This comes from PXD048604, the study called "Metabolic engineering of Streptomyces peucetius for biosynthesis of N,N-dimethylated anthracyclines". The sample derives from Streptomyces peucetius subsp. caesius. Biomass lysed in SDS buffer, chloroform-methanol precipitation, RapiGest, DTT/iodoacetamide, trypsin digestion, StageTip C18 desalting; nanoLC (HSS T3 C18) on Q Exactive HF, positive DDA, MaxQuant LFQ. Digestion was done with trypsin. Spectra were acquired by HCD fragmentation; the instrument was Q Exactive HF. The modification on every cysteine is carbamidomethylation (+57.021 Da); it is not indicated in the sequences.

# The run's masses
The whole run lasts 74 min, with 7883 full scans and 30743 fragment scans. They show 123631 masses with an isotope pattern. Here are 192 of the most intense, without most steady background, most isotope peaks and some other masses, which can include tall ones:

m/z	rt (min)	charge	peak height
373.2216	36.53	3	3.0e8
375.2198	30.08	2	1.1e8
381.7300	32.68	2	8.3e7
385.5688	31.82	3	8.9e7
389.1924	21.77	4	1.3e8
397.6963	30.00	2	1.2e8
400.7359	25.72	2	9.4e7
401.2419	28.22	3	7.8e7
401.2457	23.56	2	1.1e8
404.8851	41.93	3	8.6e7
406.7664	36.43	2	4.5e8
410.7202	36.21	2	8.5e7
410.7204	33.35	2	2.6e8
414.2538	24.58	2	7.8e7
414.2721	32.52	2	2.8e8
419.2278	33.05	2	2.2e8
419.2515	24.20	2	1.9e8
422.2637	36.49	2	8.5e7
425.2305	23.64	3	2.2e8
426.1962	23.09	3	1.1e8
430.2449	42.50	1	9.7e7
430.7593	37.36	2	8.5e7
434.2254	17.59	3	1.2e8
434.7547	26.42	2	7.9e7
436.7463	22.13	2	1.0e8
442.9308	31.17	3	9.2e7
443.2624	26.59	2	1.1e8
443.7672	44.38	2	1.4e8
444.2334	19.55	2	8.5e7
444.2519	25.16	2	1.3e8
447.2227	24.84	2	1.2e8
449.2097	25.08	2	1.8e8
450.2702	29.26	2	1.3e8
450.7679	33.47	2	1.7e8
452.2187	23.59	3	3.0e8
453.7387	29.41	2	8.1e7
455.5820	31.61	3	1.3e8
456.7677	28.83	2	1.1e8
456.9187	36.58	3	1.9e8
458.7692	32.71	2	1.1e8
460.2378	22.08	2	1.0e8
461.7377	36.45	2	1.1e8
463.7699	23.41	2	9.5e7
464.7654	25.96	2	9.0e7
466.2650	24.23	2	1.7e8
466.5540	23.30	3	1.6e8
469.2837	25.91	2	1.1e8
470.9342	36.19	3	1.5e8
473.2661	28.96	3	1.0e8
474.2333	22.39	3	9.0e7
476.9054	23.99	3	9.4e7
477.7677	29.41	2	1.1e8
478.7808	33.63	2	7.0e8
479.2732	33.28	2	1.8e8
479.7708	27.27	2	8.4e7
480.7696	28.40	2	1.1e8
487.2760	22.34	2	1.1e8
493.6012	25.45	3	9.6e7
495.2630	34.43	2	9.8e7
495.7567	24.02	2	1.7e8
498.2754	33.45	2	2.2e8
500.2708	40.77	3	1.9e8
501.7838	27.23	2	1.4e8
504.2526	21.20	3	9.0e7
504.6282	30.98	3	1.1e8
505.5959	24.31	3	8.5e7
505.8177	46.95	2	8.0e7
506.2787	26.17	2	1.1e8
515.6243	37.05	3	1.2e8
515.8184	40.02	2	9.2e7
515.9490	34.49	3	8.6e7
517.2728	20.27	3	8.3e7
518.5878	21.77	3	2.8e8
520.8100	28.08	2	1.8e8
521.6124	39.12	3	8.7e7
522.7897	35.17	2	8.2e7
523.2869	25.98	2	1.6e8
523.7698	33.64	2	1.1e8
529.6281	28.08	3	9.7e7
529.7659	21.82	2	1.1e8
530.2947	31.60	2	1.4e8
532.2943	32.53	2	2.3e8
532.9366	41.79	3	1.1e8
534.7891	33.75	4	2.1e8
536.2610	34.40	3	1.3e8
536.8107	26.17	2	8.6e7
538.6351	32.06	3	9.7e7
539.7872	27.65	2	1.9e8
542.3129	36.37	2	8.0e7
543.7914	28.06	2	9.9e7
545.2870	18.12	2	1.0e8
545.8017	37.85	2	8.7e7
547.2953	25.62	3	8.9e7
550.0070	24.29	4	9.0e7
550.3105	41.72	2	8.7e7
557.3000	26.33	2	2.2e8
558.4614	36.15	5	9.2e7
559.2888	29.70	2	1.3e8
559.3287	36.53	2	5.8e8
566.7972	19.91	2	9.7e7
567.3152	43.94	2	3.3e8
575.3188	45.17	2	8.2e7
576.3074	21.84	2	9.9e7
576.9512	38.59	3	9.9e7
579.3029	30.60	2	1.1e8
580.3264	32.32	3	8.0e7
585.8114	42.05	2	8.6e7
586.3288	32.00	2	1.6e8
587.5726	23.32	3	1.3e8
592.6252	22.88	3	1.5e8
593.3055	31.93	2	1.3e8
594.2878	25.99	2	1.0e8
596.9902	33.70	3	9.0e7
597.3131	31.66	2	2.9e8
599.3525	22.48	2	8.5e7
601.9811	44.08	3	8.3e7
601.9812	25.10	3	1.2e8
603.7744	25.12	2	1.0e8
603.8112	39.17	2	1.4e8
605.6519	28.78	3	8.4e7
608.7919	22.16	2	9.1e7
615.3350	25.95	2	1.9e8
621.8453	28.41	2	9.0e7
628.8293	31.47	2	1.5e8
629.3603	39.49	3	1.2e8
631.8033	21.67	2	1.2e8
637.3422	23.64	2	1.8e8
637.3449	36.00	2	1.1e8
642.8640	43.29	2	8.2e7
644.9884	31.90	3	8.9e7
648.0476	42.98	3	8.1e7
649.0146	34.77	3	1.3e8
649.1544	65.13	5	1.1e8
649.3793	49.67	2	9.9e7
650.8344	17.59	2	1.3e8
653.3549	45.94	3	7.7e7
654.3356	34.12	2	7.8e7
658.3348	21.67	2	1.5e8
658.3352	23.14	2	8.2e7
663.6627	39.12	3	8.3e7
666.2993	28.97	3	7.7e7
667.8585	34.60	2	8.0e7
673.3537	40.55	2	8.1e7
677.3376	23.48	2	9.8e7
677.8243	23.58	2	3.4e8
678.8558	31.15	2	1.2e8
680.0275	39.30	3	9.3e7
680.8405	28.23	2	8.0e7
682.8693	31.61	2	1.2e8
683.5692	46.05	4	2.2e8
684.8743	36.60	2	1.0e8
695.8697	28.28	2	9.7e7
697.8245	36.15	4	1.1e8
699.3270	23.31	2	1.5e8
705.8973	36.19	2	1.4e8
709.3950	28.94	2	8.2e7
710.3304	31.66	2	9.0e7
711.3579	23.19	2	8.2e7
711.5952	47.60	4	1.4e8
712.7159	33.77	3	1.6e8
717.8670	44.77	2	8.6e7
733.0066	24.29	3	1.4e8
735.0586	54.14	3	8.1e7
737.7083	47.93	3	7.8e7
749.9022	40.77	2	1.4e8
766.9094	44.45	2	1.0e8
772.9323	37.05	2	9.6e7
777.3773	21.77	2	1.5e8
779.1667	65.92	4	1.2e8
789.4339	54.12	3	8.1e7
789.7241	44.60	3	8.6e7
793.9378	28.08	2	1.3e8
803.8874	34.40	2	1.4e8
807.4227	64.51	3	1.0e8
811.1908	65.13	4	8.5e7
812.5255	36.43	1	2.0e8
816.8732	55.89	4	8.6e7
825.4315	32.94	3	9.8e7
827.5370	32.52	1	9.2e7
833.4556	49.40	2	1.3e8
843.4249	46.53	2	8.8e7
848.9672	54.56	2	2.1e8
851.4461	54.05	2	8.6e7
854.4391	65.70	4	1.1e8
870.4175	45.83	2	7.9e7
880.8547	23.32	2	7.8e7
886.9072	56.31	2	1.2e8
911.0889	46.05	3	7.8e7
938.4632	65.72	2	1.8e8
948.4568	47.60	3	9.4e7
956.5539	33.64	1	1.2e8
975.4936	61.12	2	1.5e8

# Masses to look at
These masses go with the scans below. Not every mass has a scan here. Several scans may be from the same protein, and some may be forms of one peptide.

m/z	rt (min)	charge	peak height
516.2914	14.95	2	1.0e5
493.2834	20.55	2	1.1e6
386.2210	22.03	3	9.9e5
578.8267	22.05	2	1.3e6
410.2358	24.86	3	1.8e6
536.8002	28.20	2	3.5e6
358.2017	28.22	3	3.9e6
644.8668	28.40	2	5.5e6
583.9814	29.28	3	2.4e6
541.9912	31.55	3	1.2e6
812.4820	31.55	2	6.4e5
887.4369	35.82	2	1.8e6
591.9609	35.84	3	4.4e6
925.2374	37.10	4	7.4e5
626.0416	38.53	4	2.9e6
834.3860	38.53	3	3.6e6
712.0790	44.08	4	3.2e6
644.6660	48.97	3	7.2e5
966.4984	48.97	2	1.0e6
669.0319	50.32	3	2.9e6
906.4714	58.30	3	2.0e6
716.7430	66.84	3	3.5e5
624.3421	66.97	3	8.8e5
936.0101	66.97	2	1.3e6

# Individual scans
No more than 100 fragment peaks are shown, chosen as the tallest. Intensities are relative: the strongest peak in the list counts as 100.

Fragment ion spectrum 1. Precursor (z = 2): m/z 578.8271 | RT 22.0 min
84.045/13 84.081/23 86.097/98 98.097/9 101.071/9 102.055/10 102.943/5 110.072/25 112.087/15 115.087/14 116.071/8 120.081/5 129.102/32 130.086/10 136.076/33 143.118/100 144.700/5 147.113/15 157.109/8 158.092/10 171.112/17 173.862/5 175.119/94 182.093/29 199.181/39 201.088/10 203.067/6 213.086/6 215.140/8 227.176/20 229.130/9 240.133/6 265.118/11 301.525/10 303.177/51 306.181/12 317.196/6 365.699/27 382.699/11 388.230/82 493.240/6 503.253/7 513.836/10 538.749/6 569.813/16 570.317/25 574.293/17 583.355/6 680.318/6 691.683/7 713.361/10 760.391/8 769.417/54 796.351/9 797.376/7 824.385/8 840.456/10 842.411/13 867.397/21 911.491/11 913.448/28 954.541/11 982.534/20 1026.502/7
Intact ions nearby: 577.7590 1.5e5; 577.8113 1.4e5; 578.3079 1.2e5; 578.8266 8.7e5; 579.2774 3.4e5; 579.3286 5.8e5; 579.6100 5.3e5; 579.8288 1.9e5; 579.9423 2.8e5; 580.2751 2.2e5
Best candidate: LLAERADAAAR
Est. probability: 99%
Source protein: RNA 2',3'-cyclic phosphodiesterase (thpR, A0ABY6IA53)
Assigned peaks: 175.119 y1, 317.196 y3, 388.230 y4, 503.253 y5, 574.293 y6, 365.699 y7(2+), 227.176 b2, 583.355 b5, 769.417 b7, 840.456 b8, 911.491 b9, 982.534 b10, 157.109 y1-H2O, 158.092 y1-NH3, 229.130 y2-NH3, 713.361 y7-NH3, 842.411 y8-NH3, 913.448 y9-NH3, 199.181 a2, 954.541 a10, 569.813 precursor-H2O(2+), 570.317 precursor-NH3(2+), 201.088 int AE, 84.045 imm E-H2O, 86.097 imm L/I, 102.055 imm E, 112.087 imm R-NH3

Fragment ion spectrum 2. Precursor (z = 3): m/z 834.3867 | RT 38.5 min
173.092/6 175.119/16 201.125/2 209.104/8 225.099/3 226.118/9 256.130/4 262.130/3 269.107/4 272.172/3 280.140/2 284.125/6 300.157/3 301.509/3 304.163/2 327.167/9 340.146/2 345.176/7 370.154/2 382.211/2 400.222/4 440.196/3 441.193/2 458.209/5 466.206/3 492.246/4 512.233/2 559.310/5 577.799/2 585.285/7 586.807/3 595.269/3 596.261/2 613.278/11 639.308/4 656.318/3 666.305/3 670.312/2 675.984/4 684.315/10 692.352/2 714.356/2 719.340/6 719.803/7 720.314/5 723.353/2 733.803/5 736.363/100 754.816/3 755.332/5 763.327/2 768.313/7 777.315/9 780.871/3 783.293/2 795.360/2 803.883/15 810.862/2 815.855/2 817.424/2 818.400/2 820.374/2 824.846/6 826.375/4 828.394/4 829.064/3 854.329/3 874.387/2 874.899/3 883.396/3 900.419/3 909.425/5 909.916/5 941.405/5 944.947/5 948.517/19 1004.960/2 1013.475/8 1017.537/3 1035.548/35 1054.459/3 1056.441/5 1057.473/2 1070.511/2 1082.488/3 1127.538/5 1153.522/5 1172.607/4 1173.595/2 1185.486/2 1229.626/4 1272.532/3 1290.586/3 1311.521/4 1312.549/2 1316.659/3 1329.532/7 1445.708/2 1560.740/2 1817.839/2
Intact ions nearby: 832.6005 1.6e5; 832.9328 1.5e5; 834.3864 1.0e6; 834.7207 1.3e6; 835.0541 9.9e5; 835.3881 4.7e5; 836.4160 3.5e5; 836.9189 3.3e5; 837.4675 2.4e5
Best candidate: ATATMHAAADDESGHSLVPFSTER
Est. probability: 99%
Assigned peaks: 175.119 y1, 304.163 y2, 492.246 y4, 639.308 y5, 736.363 y6, 948.517 y8, 1035.548 y9, 1172.607 y10, 586.807 y10(2+), 1229.626 y11, 1316.659 y12, 1445.708 y13, 723.353 y13(2+), 1560.740 y14, 780.871 y14(2+), 1817.839 y17, 909.425 y17(2+), 944.947 y18(2+), 1013.475 y19(2+), 173.092 b2, 345.176 b4, 613.278 b6, 684.315 b7, 941.405 b10, 1056.441 b11, 1185.486 b12, 1272.532 b13, 1329.532 b14, 733.803 b15(2+), 777.315 b16(2+), 883.396 b18(2+), 719.340 y6-NH3, 817.424 y7-H2O, 818.400 y7-NH3, 1017.537 y9-H2O, 577.799 y10-H2O(2+), 714.356 y13-H2O(2+), 900.419 y17-H2O(2+), 1004.960 y19-NH3(2+), 226.118 b3-H2O, 327.167 b4-H2O, 458.209 b5-H2O, 595.269 b6-H2O, 666.305 b7-H2O, 1311.521 b14-H2O, 768.313 b16-H2O(2+), 824.846 b17-H2O(2+), 874.387 b18-H2O(2+), 585.285 a6, 656.318 a7, 828.394 precursor-H2O(3+), 201.125 int SL, 209.104 int HA, 225.099 int HS, 269.107 int MH, 280.140 int HAA, 340.146 int MHA, 370.154 int TMH, 441.193 int ATMH

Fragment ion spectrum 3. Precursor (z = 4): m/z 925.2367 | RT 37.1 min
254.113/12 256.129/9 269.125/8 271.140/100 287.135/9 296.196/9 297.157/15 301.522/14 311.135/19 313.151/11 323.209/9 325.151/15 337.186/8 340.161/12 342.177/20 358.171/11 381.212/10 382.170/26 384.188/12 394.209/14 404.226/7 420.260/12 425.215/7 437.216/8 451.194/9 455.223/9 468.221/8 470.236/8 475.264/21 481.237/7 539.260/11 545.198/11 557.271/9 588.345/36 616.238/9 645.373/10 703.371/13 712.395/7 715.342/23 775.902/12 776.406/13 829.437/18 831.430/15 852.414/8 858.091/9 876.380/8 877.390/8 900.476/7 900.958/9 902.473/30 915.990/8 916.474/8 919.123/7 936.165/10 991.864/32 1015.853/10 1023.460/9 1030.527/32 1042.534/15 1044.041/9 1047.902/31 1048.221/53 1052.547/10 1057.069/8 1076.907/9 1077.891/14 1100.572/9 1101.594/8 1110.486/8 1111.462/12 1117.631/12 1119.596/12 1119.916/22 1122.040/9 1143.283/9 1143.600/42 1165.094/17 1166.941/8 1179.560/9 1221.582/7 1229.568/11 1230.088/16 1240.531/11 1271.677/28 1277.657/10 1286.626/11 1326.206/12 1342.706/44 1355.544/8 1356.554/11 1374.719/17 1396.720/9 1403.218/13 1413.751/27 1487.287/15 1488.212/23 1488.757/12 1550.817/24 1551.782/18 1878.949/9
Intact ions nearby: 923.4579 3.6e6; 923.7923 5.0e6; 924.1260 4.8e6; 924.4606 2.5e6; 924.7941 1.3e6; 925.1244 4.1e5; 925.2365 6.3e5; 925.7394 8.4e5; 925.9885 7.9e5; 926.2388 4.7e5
Best candidate: AQAAGASPAPAGPPPKPQPQTQVHAAQLQAQDIAGTAR
Est. probability: 99%
Assigned peaks: 404.226 y4, 475.264 y5, 588.345 y6, 703.371 y7, 831.430 y8, 902.473 y9, 1030.527 y10, 1143.600 y11, 1271.677 y12, 1342.706 y13, 1413.751 y14, 1550.817 y15, 775.902 y15(2+), 1878.949 y18, 1052.547 y20(2+), 1165.094 y22(2+), 1277.657 y24(2+), 1326.206 y25(2+), 1374.719 y26(2+), 1403.218 y27(2+), 1487.287 y29(2+), 991.864 y29(3+), 1047.902 y31(3+), 1076.907 y32(3+), 1100.572 y33(3+), 1119.596 y34(3+), 1143.283 y35(3+), 1166.941 y36(3+), 271.140 b3, 342.177 b4, 470.236 b6, 557.271 b7, 1396.720 y14-NH3, 1044.041 y20-NH3(2+), 254.113 b3-NH3, 325.151 b4-NH3, 382.170 b5-NH3, 539.260 b7-H2O, 256.129 int ASP, 287.135 int AGAS, 297.157 int APAG, 313.151 int GASP, 323.209 int PPK, 337.186 int PAPA, 340.161 int QTQ-H2O, 358.171 int QTQ, 394.209 int PAPAG, 420.260 int PPPK, 455.223 int QPQT, 645.373 int PPPKPQ, 776.406 y15(2+) isotope

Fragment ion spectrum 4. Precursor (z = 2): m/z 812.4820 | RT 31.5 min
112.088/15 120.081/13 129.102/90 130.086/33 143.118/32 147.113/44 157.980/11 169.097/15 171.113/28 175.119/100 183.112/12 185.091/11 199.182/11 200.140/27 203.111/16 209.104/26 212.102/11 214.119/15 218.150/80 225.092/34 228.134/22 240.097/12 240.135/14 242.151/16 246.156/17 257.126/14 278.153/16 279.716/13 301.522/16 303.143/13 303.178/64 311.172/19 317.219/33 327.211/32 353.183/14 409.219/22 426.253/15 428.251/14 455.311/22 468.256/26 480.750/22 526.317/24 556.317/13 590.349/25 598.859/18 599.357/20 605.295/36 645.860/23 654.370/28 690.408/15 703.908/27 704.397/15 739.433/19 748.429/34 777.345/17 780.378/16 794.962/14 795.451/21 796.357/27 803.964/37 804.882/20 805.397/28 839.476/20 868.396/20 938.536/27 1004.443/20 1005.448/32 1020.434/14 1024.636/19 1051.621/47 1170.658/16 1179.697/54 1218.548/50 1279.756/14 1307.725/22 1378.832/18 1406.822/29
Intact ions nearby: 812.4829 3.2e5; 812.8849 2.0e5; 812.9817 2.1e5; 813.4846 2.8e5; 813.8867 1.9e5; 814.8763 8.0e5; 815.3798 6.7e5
Best candidate: GLRKPSAEVLQQVAK
Est. probability: 99%
Source protein: Helix-turn-helix domain-containing protein (OGH68_16725, A0ABY6IB67)
Assigned peaks: 147.113 y1, 218.150 y2, 317.219 y3, 171.113 b2, 327.211 b3, 455.311 b4, 839.476 b8, 938.536 b9, 1051.621 b10, 526.317 b10(2+), 1179.697 b11, 590.349 b11(2+), 1307.725 b12, 654.370 b12(2+), 1406.822 b13, 703.908 b13(2+), 739.433 b14(2+), 129.102 y1-H2O, 130.086 y1-NH3, 200.140 y2-H2O, 428.251 y4-NH3, 556.317 y5-NH3, 1279.756 y12-H2O, 645.860 b12-NH3(2+), 143.118 a2, 803.964 precursor-NH3(2+), 112.088 imm R-NH3

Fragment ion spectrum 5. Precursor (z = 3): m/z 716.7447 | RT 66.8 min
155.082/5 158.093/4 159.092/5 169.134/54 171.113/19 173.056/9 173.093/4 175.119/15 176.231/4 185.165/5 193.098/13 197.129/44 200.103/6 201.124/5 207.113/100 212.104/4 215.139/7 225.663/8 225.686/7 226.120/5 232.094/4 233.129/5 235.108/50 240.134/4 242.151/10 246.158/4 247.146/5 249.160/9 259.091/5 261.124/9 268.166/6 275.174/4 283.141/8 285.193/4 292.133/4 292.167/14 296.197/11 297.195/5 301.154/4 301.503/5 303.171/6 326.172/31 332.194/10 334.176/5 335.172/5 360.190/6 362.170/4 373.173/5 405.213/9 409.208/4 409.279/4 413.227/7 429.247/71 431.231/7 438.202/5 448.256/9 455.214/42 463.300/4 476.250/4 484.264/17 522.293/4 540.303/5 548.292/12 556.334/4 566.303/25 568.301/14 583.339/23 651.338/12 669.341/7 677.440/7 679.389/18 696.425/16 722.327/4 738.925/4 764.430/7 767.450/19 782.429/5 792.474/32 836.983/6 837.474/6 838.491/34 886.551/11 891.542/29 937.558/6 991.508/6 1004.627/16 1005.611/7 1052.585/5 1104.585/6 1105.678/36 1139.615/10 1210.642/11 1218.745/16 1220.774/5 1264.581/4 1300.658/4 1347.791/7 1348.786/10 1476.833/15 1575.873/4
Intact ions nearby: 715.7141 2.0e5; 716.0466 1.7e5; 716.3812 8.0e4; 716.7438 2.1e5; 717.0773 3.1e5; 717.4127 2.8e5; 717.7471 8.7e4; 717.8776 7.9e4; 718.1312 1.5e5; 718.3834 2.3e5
Best candidate: AYLGAPVEEITLVLLHPGGAK
Est. probability: 99%
Assigned peaks: 275.174 y3, 332.194 y4, 429.247 y5, 566.303 y6, 679.389 y7, 792.474 y8, 891.542 y9, 1004.627 y10, 1105.678 y11, 1218.745 y12, 1347.791 y13, 1476.833 y14, 738.925 y14(2+), 836.983 y16(2+), 235.108 b2, 405.213 b4, 476.250 b5, 201.124 y2-NH3, 207.113 a2, 448.256 a5, 212.104 int PGG, 226.120 int GAP, 242.151 int LGA, 268.166 int APV, 283.141 int PGGA, 326.172 int PVE, 334.176 int YLG, 455.214 int PVEE, 463.300 int VLLH, 568.301 int PVEEI, 669.341 int PVEEIT, 1348.786 y13 isotope

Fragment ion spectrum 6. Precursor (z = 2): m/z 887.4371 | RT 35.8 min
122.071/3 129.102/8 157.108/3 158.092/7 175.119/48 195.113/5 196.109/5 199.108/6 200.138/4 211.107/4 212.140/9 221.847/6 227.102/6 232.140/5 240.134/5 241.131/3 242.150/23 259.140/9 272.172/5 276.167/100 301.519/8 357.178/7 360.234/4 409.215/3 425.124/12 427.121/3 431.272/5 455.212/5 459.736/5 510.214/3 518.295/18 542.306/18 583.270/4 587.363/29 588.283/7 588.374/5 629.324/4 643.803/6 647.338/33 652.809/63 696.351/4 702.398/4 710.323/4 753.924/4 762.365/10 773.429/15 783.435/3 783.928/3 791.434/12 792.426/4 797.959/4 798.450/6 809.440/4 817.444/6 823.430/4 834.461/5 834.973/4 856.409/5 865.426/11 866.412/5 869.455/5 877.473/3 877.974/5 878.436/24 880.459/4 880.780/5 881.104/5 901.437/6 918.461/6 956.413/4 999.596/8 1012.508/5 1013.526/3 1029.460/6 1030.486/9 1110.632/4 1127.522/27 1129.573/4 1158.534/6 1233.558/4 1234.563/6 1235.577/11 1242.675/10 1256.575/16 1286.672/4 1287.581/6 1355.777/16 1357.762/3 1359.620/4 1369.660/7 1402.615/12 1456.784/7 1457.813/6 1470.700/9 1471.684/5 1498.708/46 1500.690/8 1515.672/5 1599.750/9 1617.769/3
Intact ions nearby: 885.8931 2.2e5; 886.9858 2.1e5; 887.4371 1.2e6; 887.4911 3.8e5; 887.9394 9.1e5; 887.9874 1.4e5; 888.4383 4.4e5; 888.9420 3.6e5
Best candidate: AGILDEQERDELETR
Est. probability: 99%
Source protein: Helix-turn-helix domain-containing protein (OGH68_16725, A0ABY6IB67)
Assigned peaks: 175.119 y1, 276.167 y2, 518.295 y4, 647.338 y5, 762.365 y6, 918.461 y7, 459.736 y7(2+), 588.283 y9(2+), 652.809 y10(2+), 710.323 y11(2+), 242.150 b3, 856.409 b8, 1012.508 b9, 1256.575 b11, 1369.660 b12, 1498.708 b13, 1599.750 b14, 157.108 y1-H2O, 158.092 y1-NH3, 259.140 y2-NH3, 629.324 y5-H2O, 901.437 y7-NH3, 1030.486 y8-NH3, 1158.534 y9-NH3, 1287.581 y10-NH3, 643.803 y10-H2O(2+), 1402.615 y11-NH3, 1470.700 a13, 878.436 precursor-H2O(2+)

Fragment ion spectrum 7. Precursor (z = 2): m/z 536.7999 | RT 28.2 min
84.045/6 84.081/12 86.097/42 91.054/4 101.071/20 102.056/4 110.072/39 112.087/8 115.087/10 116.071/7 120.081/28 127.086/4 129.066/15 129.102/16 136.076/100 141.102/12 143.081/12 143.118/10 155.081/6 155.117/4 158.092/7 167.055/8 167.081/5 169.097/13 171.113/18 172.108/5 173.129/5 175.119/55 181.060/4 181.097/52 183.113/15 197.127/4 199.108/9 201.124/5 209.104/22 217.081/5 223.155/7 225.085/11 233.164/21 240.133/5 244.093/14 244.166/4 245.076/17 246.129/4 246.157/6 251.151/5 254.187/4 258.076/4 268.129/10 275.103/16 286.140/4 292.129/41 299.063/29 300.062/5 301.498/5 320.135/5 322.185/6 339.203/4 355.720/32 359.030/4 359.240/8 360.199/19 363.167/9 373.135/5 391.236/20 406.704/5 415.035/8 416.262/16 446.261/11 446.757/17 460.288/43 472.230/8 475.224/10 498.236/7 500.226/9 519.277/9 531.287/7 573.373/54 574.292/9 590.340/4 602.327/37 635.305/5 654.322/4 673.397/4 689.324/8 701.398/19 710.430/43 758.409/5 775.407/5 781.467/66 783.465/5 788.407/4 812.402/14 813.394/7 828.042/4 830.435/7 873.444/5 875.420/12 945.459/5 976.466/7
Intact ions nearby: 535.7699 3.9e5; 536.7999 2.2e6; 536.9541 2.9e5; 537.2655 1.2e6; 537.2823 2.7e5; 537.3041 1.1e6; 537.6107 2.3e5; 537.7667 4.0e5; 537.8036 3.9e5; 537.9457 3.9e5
Best candidate: YQAHLTIAR
Est. probability: 99%
Source protein: RNA 2',3'-cyclic phosphodiesterase (thpR, A0ABY6IA53)
Assigned peaks: 175.119 y1, 246.157 y2, 359.240 y3, 460.288 y4, 573.373 y5, 710.430 y6, 355.720 y6(2+), 781.467 y7, 391.236 y7(2+), 292.129 b2, 363.167 b3, 500.226 b4, 158.092 y1-NH3, 446.261 y8-H2O(2+), 446.757 y8-NH3(2+), 275.103 b2-NH3, 472.230 a4, 209.104 int AH, 223.155 int HL-CO, 251.151 int HL, 322.185 int AHL, 84.045 imm Q-NH3, 86.097 imm L/I, 101.071 imm Q, 110.072 imm H, 112.087 imm R-NH3, 136.076 imm Y

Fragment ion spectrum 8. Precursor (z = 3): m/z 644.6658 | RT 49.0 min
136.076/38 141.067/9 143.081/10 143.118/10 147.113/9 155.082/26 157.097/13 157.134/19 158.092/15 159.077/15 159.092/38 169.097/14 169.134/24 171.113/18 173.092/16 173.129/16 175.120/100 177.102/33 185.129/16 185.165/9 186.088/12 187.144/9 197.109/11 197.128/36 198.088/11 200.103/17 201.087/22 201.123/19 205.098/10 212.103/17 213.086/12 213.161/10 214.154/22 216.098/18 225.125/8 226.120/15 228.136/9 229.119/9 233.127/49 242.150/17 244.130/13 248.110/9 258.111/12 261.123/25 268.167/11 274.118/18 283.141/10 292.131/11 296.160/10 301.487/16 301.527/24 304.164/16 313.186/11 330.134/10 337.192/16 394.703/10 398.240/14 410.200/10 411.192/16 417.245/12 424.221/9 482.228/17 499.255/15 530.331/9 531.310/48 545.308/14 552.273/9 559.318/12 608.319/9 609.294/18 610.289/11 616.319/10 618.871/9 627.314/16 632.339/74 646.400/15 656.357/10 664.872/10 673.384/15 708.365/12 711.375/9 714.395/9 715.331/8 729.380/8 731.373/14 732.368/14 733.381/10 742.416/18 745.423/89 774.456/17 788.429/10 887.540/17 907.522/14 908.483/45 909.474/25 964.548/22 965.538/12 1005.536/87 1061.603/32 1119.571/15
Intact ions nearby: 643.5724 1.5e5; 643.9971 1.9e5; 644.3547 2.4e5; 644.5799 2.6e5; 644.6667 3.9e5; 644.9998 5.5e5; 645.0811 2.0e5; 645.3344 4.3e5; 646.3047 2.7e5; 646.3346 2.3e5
Best candidate: QLADAAGVSNPYLSQIER
Est. probability: 99%
Source protein: Helix-turn-helix domain-containing protein (OGH68_16725, A0ABY6IB67)
Assigned peaks: 175.120 y1, 304.164 y2, 417.245 y3, 545.308 y4, 632.339 y5, 745.423 y6, 908.483 y7, 1005.536 y8, 1119.571 y9, 242.150 b2, 313.186 b3, 499.255 b5, 627.314 b7, 158.092 y1-NH3, 225.125 b2-NH3, 296.160 b3-NH3, 410.200 b4-H2O, 411.192 b4-NH3, 482.228 b5-NH3, 552.273 b6-H2O, 609.294 b7-H2O, 610.289 b7-NH3, 708.365 b8-H2O, 214.154 a2, 200.103 int AAG, 226.120 int GVS-H2O, 228.136 int AGV, 244.130 int GVS, 258.111 int ADA, 136.076 imm Y

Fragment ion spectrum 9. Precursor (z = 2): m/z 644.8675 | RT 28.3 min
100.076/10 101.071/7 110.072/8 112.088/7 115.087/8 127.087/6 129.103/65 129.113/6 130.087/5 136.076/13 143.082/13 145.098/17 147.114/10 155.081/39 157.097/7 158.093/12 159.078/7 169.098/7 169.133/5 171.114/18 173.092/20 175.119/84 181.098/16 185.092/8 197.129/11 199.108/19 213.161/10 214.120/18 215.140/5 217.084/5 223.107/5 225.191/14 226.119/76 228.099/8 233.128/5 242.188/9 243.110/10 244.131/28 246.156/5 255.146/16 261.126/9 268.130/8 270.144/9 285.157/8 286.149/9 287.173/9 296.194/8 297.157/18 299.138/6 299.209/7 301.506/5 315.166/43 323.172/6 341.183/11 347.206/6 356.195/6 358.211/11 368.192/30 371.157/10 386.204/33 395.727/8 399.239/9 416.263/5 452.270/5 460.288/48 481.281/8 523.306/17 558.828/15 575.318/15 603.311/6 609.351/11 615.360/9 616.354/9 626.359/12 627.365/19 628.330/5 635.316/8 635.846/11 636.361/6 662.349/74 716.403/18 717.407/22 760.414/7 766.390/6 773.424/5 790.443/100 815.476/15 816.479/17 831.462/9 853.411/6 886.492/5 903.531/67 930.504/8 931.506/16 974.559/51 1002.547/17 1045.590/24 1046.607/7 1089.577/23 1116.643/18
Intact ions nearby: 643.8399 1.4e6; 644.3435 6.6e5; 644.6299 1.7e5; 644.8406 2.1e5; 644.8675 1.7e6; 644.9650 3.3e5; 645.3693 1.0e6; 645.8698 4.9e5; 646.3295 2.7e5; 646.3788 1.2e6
Best candidate: ATAAAIKSDLTAR
Est. probability: 99%
Assigned peaks: 175.119 y1, 246.156 y2, 347.206 y3, 460.288 y4, 575.318 y5, 662.349 y6, 790.443 y7, 395.727 y7(2+), 903.531 y8, 452.270 y8(2+), 974.559 y9, 1045.590 y10, 523.306 y10(2+), 1116.643 y11, 558.828 y11(2+), 609.351 y12(2+), 173.092 b2, 244.131 b3, 315.166 b4, 386.204 b5, 158.093 y1-NH3, 773.424 y7-NH3, 886.492 y8-NH3, 155.081 b2-H2O, 226.119 b3-H2O, 297.157 b4-H2O, 368.192 b5-H2O, 481.281 b6-H2O, 145.098 a2, 287.173 a4, 358.211 a5, 636.361 precursor-NH3(2+), 115.087 int AA-CO, 143.082 int AA, 197.129 int LT-H2O, 214.120 int AAA, 215.140 int LT, 242.188 int IK, 112.088 imm R-NH3, 129.113 imm R

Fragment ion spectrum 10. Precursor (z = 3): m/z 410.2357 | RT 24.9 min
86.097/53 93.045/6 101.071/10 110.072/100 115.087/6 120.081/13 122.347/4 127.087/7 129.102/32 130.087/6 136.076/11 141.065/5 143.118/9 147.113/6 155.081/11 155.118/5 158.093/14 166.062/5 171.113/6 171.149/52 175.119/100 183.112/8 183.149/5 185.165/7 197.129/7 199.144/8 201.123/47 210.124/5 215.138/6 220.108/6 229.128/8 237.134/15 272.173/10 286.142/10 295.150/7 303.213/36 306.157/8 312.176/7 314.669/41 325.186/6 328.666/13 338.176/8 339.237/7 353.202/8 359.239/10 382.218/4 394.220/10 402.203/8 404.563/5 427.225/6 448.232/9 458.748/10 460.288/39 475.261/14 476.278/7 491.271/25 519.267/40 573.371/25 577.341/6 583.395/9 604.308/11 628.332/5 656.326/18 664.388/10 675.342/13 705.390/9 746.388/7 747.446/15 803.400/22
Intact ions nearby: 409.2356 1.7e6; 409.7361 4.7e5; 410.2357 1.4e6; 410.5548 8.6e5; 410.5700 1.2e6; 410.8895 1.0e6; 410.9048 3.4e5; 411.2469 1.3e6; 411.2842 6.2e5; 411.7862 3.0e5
Relative to scan 7, this peptide measures about 156.10 Da heavier. The peaks in common include scan 7's y1, y3, y4 and y5. Moved by the same mass: that scan's b2 to 448.232 (b3 here), b3 to 519.267 (b4 here), b4 to 656.326 (b5 here).
Best candidate: RYQAHLTIAR
Est. probability: 99%
Source protein: RNA 2',3'-cyclic phosphodiesterase (thpR, A0ABY6IA53)
Assigned peaks: 175.119 y1, 359.239 y3, 460.288 y4, 573.371 y5, 448.232 b3, 519.267 b4, 656.326 b5, 328.666 b5(2+), 158.093 y1-NH3, 229.128 y2-NH3, 491.271 a4, 628.332 a5, 404.563 precursor-NH3(3+), 197.129 int LT-H2O, 215.138 int LT, 86.097 imm L/I, 101.071 imm Q, 110.072 imm H, 136.076 imm Y
Another precursor seems to contribute: VVDLGAAEGDKR [z=3] - 199.144 b2, 303.213 y2, 475.261 y4, 604.308 y5, 675.342 y6, 803.400 y8

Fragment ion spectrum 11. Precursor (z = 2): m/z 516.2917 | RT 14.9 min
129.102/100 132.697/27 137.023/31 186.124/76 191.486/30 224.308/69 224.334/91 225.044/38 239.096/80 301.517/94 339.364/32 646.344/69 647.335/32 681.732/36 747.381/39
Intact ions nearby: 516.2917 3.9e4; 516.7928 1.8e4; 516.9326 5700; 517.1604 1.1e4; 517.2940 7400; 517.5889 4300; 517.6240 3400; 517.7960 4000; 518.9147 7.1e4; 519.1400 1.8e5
Best candidate: KEKAEVAEK
Est. probability: 60%
Other possibilities: anything else - 40%
Assigned peaks: 646.344 y6, 129.102 y1-H2O

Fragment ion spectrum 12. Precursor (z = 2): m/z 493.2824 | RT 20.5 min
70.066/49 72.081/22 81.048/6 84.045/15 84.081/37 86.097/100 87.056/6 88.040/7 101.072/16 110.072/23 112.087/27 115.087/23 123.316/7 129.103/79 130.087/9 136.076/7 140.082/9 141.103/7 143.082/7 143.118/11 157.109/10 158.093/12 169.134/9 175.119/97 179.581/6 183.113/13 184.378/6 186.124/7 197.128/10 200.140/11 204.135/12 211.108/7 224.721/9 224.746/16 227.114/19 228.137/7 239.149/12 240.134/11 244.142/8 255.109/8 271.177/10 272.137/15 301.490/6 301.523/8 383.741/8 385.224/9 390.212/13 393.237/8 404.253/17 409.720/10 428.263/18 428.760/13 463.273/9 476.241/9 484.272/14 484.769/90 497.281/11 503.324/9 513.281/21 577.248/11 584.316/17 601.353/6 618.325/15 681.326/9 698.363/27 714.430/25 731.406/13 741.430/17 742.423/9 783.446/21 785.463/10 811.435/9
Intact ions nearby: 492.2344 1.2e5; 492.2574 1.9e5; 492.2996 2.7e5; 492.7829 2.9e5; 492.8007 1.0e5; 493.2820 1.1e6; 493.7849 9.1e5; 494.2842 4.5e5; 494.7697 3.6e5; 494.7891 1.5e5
Best candidate: RDIQANIR
Est. probability: 99%
Assigned peaks: 175.119 y1, 601.353 y5, 714.430 y6, 272.137 b2, 385.224 b3, 513.281 b4, 584.316 b5, 698.363 b6, 811.435 b7, 157.109 y1-H2O, 158.093 y1-NH3, 271.177 y2-NH3, 255.109 b2-NH3, 681.326 b6-NH3, 244.142 a2, 484.272 precursor-H2O(2+), 484.769 precursor-NH3(2+), 84.045 imm Q-NH3, 86.097 imm L/I, 87.056 imm N, 88.040 imm D, 101.072 imm Q, 112.087 imm R-NH3

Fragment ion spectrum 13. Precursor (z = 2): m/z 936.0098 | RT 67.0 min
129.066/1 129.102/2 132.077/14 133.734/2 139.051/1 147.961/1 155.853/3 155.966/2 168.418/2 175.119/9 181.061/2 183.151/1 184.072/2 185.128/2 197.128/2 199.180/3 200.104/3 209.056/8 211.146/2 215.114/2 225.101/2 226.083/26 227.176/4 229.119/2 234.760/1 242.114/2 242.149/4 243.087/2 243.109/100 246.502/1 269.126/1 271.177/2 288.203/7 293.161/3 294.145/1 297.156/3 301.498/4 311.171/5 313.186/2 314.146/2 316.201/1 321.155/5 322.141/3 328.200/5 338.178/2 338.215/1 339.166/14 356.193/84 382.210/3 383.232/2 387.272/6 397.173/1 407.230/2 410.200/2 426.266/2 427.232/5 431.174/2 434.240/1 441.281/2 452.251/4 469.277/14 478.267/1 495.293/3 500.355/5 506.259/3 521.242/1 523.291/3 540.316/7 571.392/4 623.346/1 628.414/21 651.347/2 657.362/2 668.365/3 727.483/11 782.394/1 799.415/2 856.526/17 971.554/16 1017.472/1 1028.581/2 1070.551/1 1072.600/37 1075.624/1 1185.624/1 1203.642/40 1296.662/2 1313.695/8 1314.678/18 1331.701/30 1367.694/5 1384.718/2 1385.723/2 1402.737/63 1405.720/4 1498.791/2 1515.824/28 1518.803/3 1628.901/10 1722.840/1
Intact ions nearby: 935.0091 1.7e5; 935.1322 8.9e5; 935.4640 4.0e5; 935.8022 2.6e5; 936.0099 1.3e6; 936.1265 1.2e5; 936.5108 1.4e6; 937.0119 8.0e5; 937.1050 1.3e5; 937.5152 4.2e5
Best candidate: NQLLAQMTDEVGALVLR
Est. probability: 99%
Assigned peaks: 175.119 y1, 288.203 y2, 387.272 y3, 500.355 y4, 571.392 y5, 628.414 y6, 727.483 y7, 856.526 y8, 971.554 y9, 1072.600 y10, 1203.642 y11, 1331.701 y12, 1402.737 y13, 1515.824 y14, 1628.901 y15, 243.109 b2, 356.193 b3, 469.277 b4, 540.316 b5, 799.415 b7, 271.177 y2-NH3, 1185.624 y11-H2O, 1313.695 y12-H2O, 1314.678 y12-NH3, 1384.718 y13-H2O, 1498.791 y14-NH3, 225.101 b2-H2O, 226.083 b2-NH3, 338.178 b3-H2O, 339.166 b3-NH3, 452.251 b4-NH3, 523.291 b5-NH3, 651.347 b6-NH3, 782.394 b7-NH3, 215.114 a2, 328.200 a3, 441.281 a4, 129.066 int GA, 185.128 int LA, 199.180 int LL-CO, 200.104 int AQ, 227.176 int LL, 229.119 int EV, 242.149 int QL, 313.186 int LAQ, 1385.723 y13-H2O isotope

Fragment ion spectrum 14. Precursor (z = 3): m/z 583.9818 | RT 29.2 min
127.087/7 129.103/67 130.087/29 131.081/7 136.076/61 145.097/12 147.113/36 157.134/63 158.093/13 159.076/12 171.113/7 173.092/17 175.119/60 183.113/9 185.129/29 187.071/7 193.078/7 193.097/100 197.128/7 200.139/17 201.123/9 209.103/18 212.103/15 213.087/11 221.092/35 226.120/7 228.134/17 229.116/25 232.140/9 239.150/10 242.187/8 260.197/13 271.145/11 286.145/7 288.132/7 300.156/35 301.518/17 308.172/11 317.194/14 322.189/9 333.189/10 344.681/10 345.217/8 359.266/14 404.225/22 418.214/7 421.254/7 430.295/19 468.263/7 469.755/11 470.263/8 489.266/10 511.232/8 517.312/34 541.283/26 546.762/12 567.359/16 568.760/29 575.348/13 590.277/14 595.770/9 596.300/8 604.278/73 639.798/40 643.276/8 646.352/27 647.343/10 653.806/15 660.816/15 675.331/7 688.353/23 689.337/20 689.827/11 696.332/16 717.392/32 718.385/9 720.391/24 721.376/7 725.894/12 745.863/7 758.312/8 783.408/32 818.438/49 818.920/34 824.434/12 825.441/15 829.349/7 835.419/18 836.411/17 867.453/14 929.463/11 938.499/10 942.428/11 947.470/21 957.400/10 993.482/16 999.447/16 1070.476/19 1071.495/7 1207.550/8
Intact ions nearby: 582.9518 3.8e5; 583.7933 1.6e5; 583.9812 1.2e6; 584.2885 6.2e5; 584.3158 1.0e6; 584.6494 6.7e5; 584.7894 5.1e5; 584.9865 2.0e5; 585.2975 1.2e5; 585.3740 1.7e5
Best candidate: LADAQRDGDQIHAVIK
Est. probability: 99%
Assigned peaks: 147.113 y1, 260.197 y2, 359.266 y3, 430.295 y4, 567.359 y5, 725.894 y13(2+), 783.408 y14(2+), 818.920 y15(2+), 185.129 b2, 300.156 b3, 942.428 b9, 1070.476 b10, 660.816 b12(2+), 696.332 b13(2+), 745.863 b14(2+), 129.103 y1-H2O, 130.087 y1-NH3, 242.187 y2-H2O, 717.392 y13-NH3(2+), 157.134 a2, 308.172 int HAV, 322.189 int IHA, 421.254 int IHAV
Another precursor seems to contribute: GYETAESLAAR [z=2] - 175.119 y1, 221.092 b2, 317.194 y3, 517.312 y5, 646.352 y6, 818.438 y8

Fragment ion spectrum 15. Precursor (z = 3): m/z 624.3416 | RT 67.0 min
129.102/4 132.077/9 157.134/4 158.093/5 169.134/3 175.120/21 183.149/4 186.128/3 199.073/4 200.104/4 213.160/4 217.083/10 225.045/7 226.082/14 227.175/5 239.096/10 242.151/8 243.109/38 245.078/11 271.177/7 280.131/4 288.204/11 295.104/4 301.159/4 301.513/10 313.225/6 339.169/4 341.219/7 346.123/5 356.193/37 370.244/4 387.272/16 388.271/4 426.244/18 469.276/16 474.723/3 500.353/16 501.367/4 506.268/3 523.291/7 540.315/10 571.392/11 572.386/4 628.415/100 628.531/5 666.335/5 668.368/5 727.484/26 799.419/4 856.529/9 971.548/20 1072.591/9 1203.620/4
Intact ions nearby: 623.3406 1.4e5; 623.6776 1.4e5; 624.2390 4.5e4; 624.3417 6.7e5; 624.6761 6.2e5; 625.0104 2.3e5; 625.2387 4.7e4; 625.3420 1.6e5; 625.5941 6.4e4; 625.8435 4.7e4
The same neutral mass as scan 13, in a different charge state and at about the same time. Recurring here: that scan's y4, y5, y6, y7, y8, y9, y10 and y11.
Best candidate: NQLLAQMTDEVGALVLR
Est. probability: 99%
Assigned peaks: 175.120 y1, 288.204 y2, 387.272 y3, 500.353 y4, 571.392 y5, 628.415 y6, 727.484 y7, 856.529 y8, 971.548 y9, 1072.591 y10, 1203.620 y11, 243.109 b2, 356.193 b3, 469.276 b4, 540.315 b5, 668.368 b6, 799.419 b7, 158.093 y1-NH3, 271.177 y2-NH3, 370.244 y3-NH3, 226.082 b2-NH3, 339.169 b3-NH3, 523.291 b5-NH3, 199.073 int TD-H2O, 200.104 int AQ, 213.160 int LV, 217.083 int TD, 227.175 int LL, 242.151 int QL, 245.078 int DE, 341.219 int VGAL, 346.123 int TDE

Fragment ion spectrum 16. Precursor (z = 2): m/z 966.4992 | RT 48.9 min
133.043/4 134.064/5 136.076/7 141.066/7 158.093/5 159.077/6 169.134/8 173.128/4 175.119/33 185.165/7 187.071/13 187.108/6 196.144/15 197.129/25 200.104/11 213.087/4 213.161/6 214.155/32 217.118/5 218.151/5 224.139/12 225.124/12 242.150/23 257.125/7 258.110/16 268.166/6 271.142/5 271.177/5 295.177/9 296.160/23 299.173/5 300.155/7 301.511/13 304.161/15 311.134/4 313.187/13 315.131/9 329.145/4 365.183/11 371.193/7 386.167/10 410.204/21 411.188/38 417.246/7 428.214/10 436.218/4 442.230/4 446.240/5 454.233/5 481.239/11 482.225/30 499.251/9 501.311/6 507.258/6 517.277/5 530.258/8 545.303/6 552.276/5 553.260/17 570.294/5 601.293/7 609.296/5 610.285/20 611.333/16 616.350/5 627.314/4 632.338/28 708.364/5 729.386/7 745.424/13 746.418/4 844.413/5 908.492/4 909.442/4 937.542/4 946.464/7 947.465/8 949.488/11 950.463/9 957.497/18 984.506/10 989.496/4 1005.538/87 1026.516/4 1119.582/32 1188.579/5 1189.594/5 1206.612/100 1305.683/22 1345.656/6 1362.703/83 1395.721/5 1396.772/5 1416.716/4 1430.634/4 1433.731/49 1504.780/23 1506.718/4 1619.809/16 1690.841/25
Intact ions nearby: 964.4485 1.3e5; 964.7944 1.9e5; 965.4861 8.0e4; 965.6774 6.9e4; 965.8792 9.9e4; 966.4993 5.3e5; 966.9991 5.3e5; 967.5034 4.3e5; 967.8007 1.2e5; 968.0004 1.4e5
The same neutral mass as scan 8, in a different charge state and at about the same time. The peaks in common include that scan's y2, y3, y4, y5, y6, y7, y8 and y9.
Best candidate: QLADAAGVSNPYLSQIER
Est. probability: 99%
Source protein: Helix-turn-helix domain-containing protein (OGH68_16725, A0ABY6IB67)
Assigned peaks: 175.119 y1, 304.161 y2, 417.246 y3, 545.303 y4, 632.338 y5, 745.424 y6, 908.492 y7, 1005.538 y8, 1119.582 y9, 1206.612 y10, 1305.683 y11, 1362.703 y12, 1433.731 y13, 1504.780 y14, 1619.809 y15, 1690.841 y16, 242.150 b2, 313.187 b3, 428.214 b4, 499.251 b5, 570.294 b6, 627.314 b7, 158.093 y1-NH3, 1189.594 y10-NH3, 1416.716 y13-NH3, 224.139 b2-H2O, 225.124 b2-NH3, 295.177 b3-H2O, 296.160 b3-NH3, 410.204 b4-H2O, 411.188 b4-NH3, 481.239 b5-H2O, 482.225 b5-NH3, 552.276 b6-H2O, 553.260 b6-NH3, 609.296 b7-H2O, 610.285 b7-NH3, 708.364 b8-H2O, 909.442 b10-H2O, 214.155 a2, 957.497 precursor-H2O(2+), 159.077 int AD-CO, 187.071 int AD, 187.108 int VS, 200.104 int AAG, 258.110 int ADA, 299.173 int AAGV, 300.155 int LAD, 315.131 int DAAG, 329.145 int ADAA, 371.193 int QIE, 136.076 imm Y

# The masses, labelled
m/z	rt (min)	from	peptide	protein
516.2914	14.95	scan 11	KEKAEVAEK (uncertain)	-
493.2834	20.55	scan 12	RDIQANIR	-
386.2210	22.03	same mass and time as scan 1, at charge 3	LLAERADAAAR	thpR
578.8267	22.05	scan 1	LLAERADAAAR	thpR
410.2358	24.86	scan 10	RYQAHLTIAR	thpR
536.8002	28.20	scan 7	YQAHLTIAR	thpR
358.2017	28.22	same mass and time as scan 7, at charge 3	YQAHLTIAR	thpR
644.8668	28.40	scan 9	ATAAAIKSDLTAR	-
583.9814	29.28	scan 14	LADAQRDGDQIHAVIK	-
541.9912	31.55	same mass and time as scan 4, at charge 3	GLRKPSAEVLQQVAK	Helix-turn-helix domain-containing protein (A0ABY6IB67)
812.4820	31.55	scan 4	GLRKPSAEVLQQVAK	Helix-turn-helix domain-containing protein (A0ABY6IB67)
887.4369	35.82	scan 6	AGILDEQERDELETR	Helix-turn-helix domain-containing protein (A0ABY6IB67)
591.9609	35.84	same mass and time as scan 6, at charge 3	AGILDEQERDELETR	Helix-turn-helix domain-containing protein (A0ABY6IB67)
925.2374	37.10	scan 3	AQAAGASPAPAGPPPKPQPQTQVHAAQLQAQDIAGTAR	-
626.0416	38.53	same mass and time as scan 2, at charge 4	ATATMHAAADDESGHSLVPFSTER	-
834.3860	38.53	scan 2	ATATMHAAADDESGHSLVPFSTER	-
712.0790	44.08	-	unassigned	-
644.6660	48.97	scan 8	QLADAAGVSNPYLSQIER	Helix-turn-helix domain-containing protein (A0ABY6IB67)
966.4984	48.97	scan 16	QLADAAGVSNPYLSQIER	Helix-turn-helix domain-containing protein (A0ABY6IB67)
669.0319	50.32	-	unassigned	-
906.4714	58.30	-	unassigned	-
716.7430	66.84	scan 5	AYLGAPVEEITLVLLHPGGAK	-
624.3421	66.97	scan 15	NQLLAQMTDEVGALVLR	-
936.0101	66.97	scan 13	NQLLAQMTDEVGALVLR	-

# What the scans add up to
- Scans 1, 7 and 10: 3 peptides of RNA 2',3'-cyclic phosphodiesterase (thpR, A0ABY6IA53). These scans cover residues 101-111 and 122-131 of its 189 residues.
- Scans 4, 6, 8 and 16: 3 peptides of Helix-turn-helix domain-containing protein (OGH68_16725, A0ABY6IB67). These scans cover residues 26-58 and 71-85 of its 159 residues.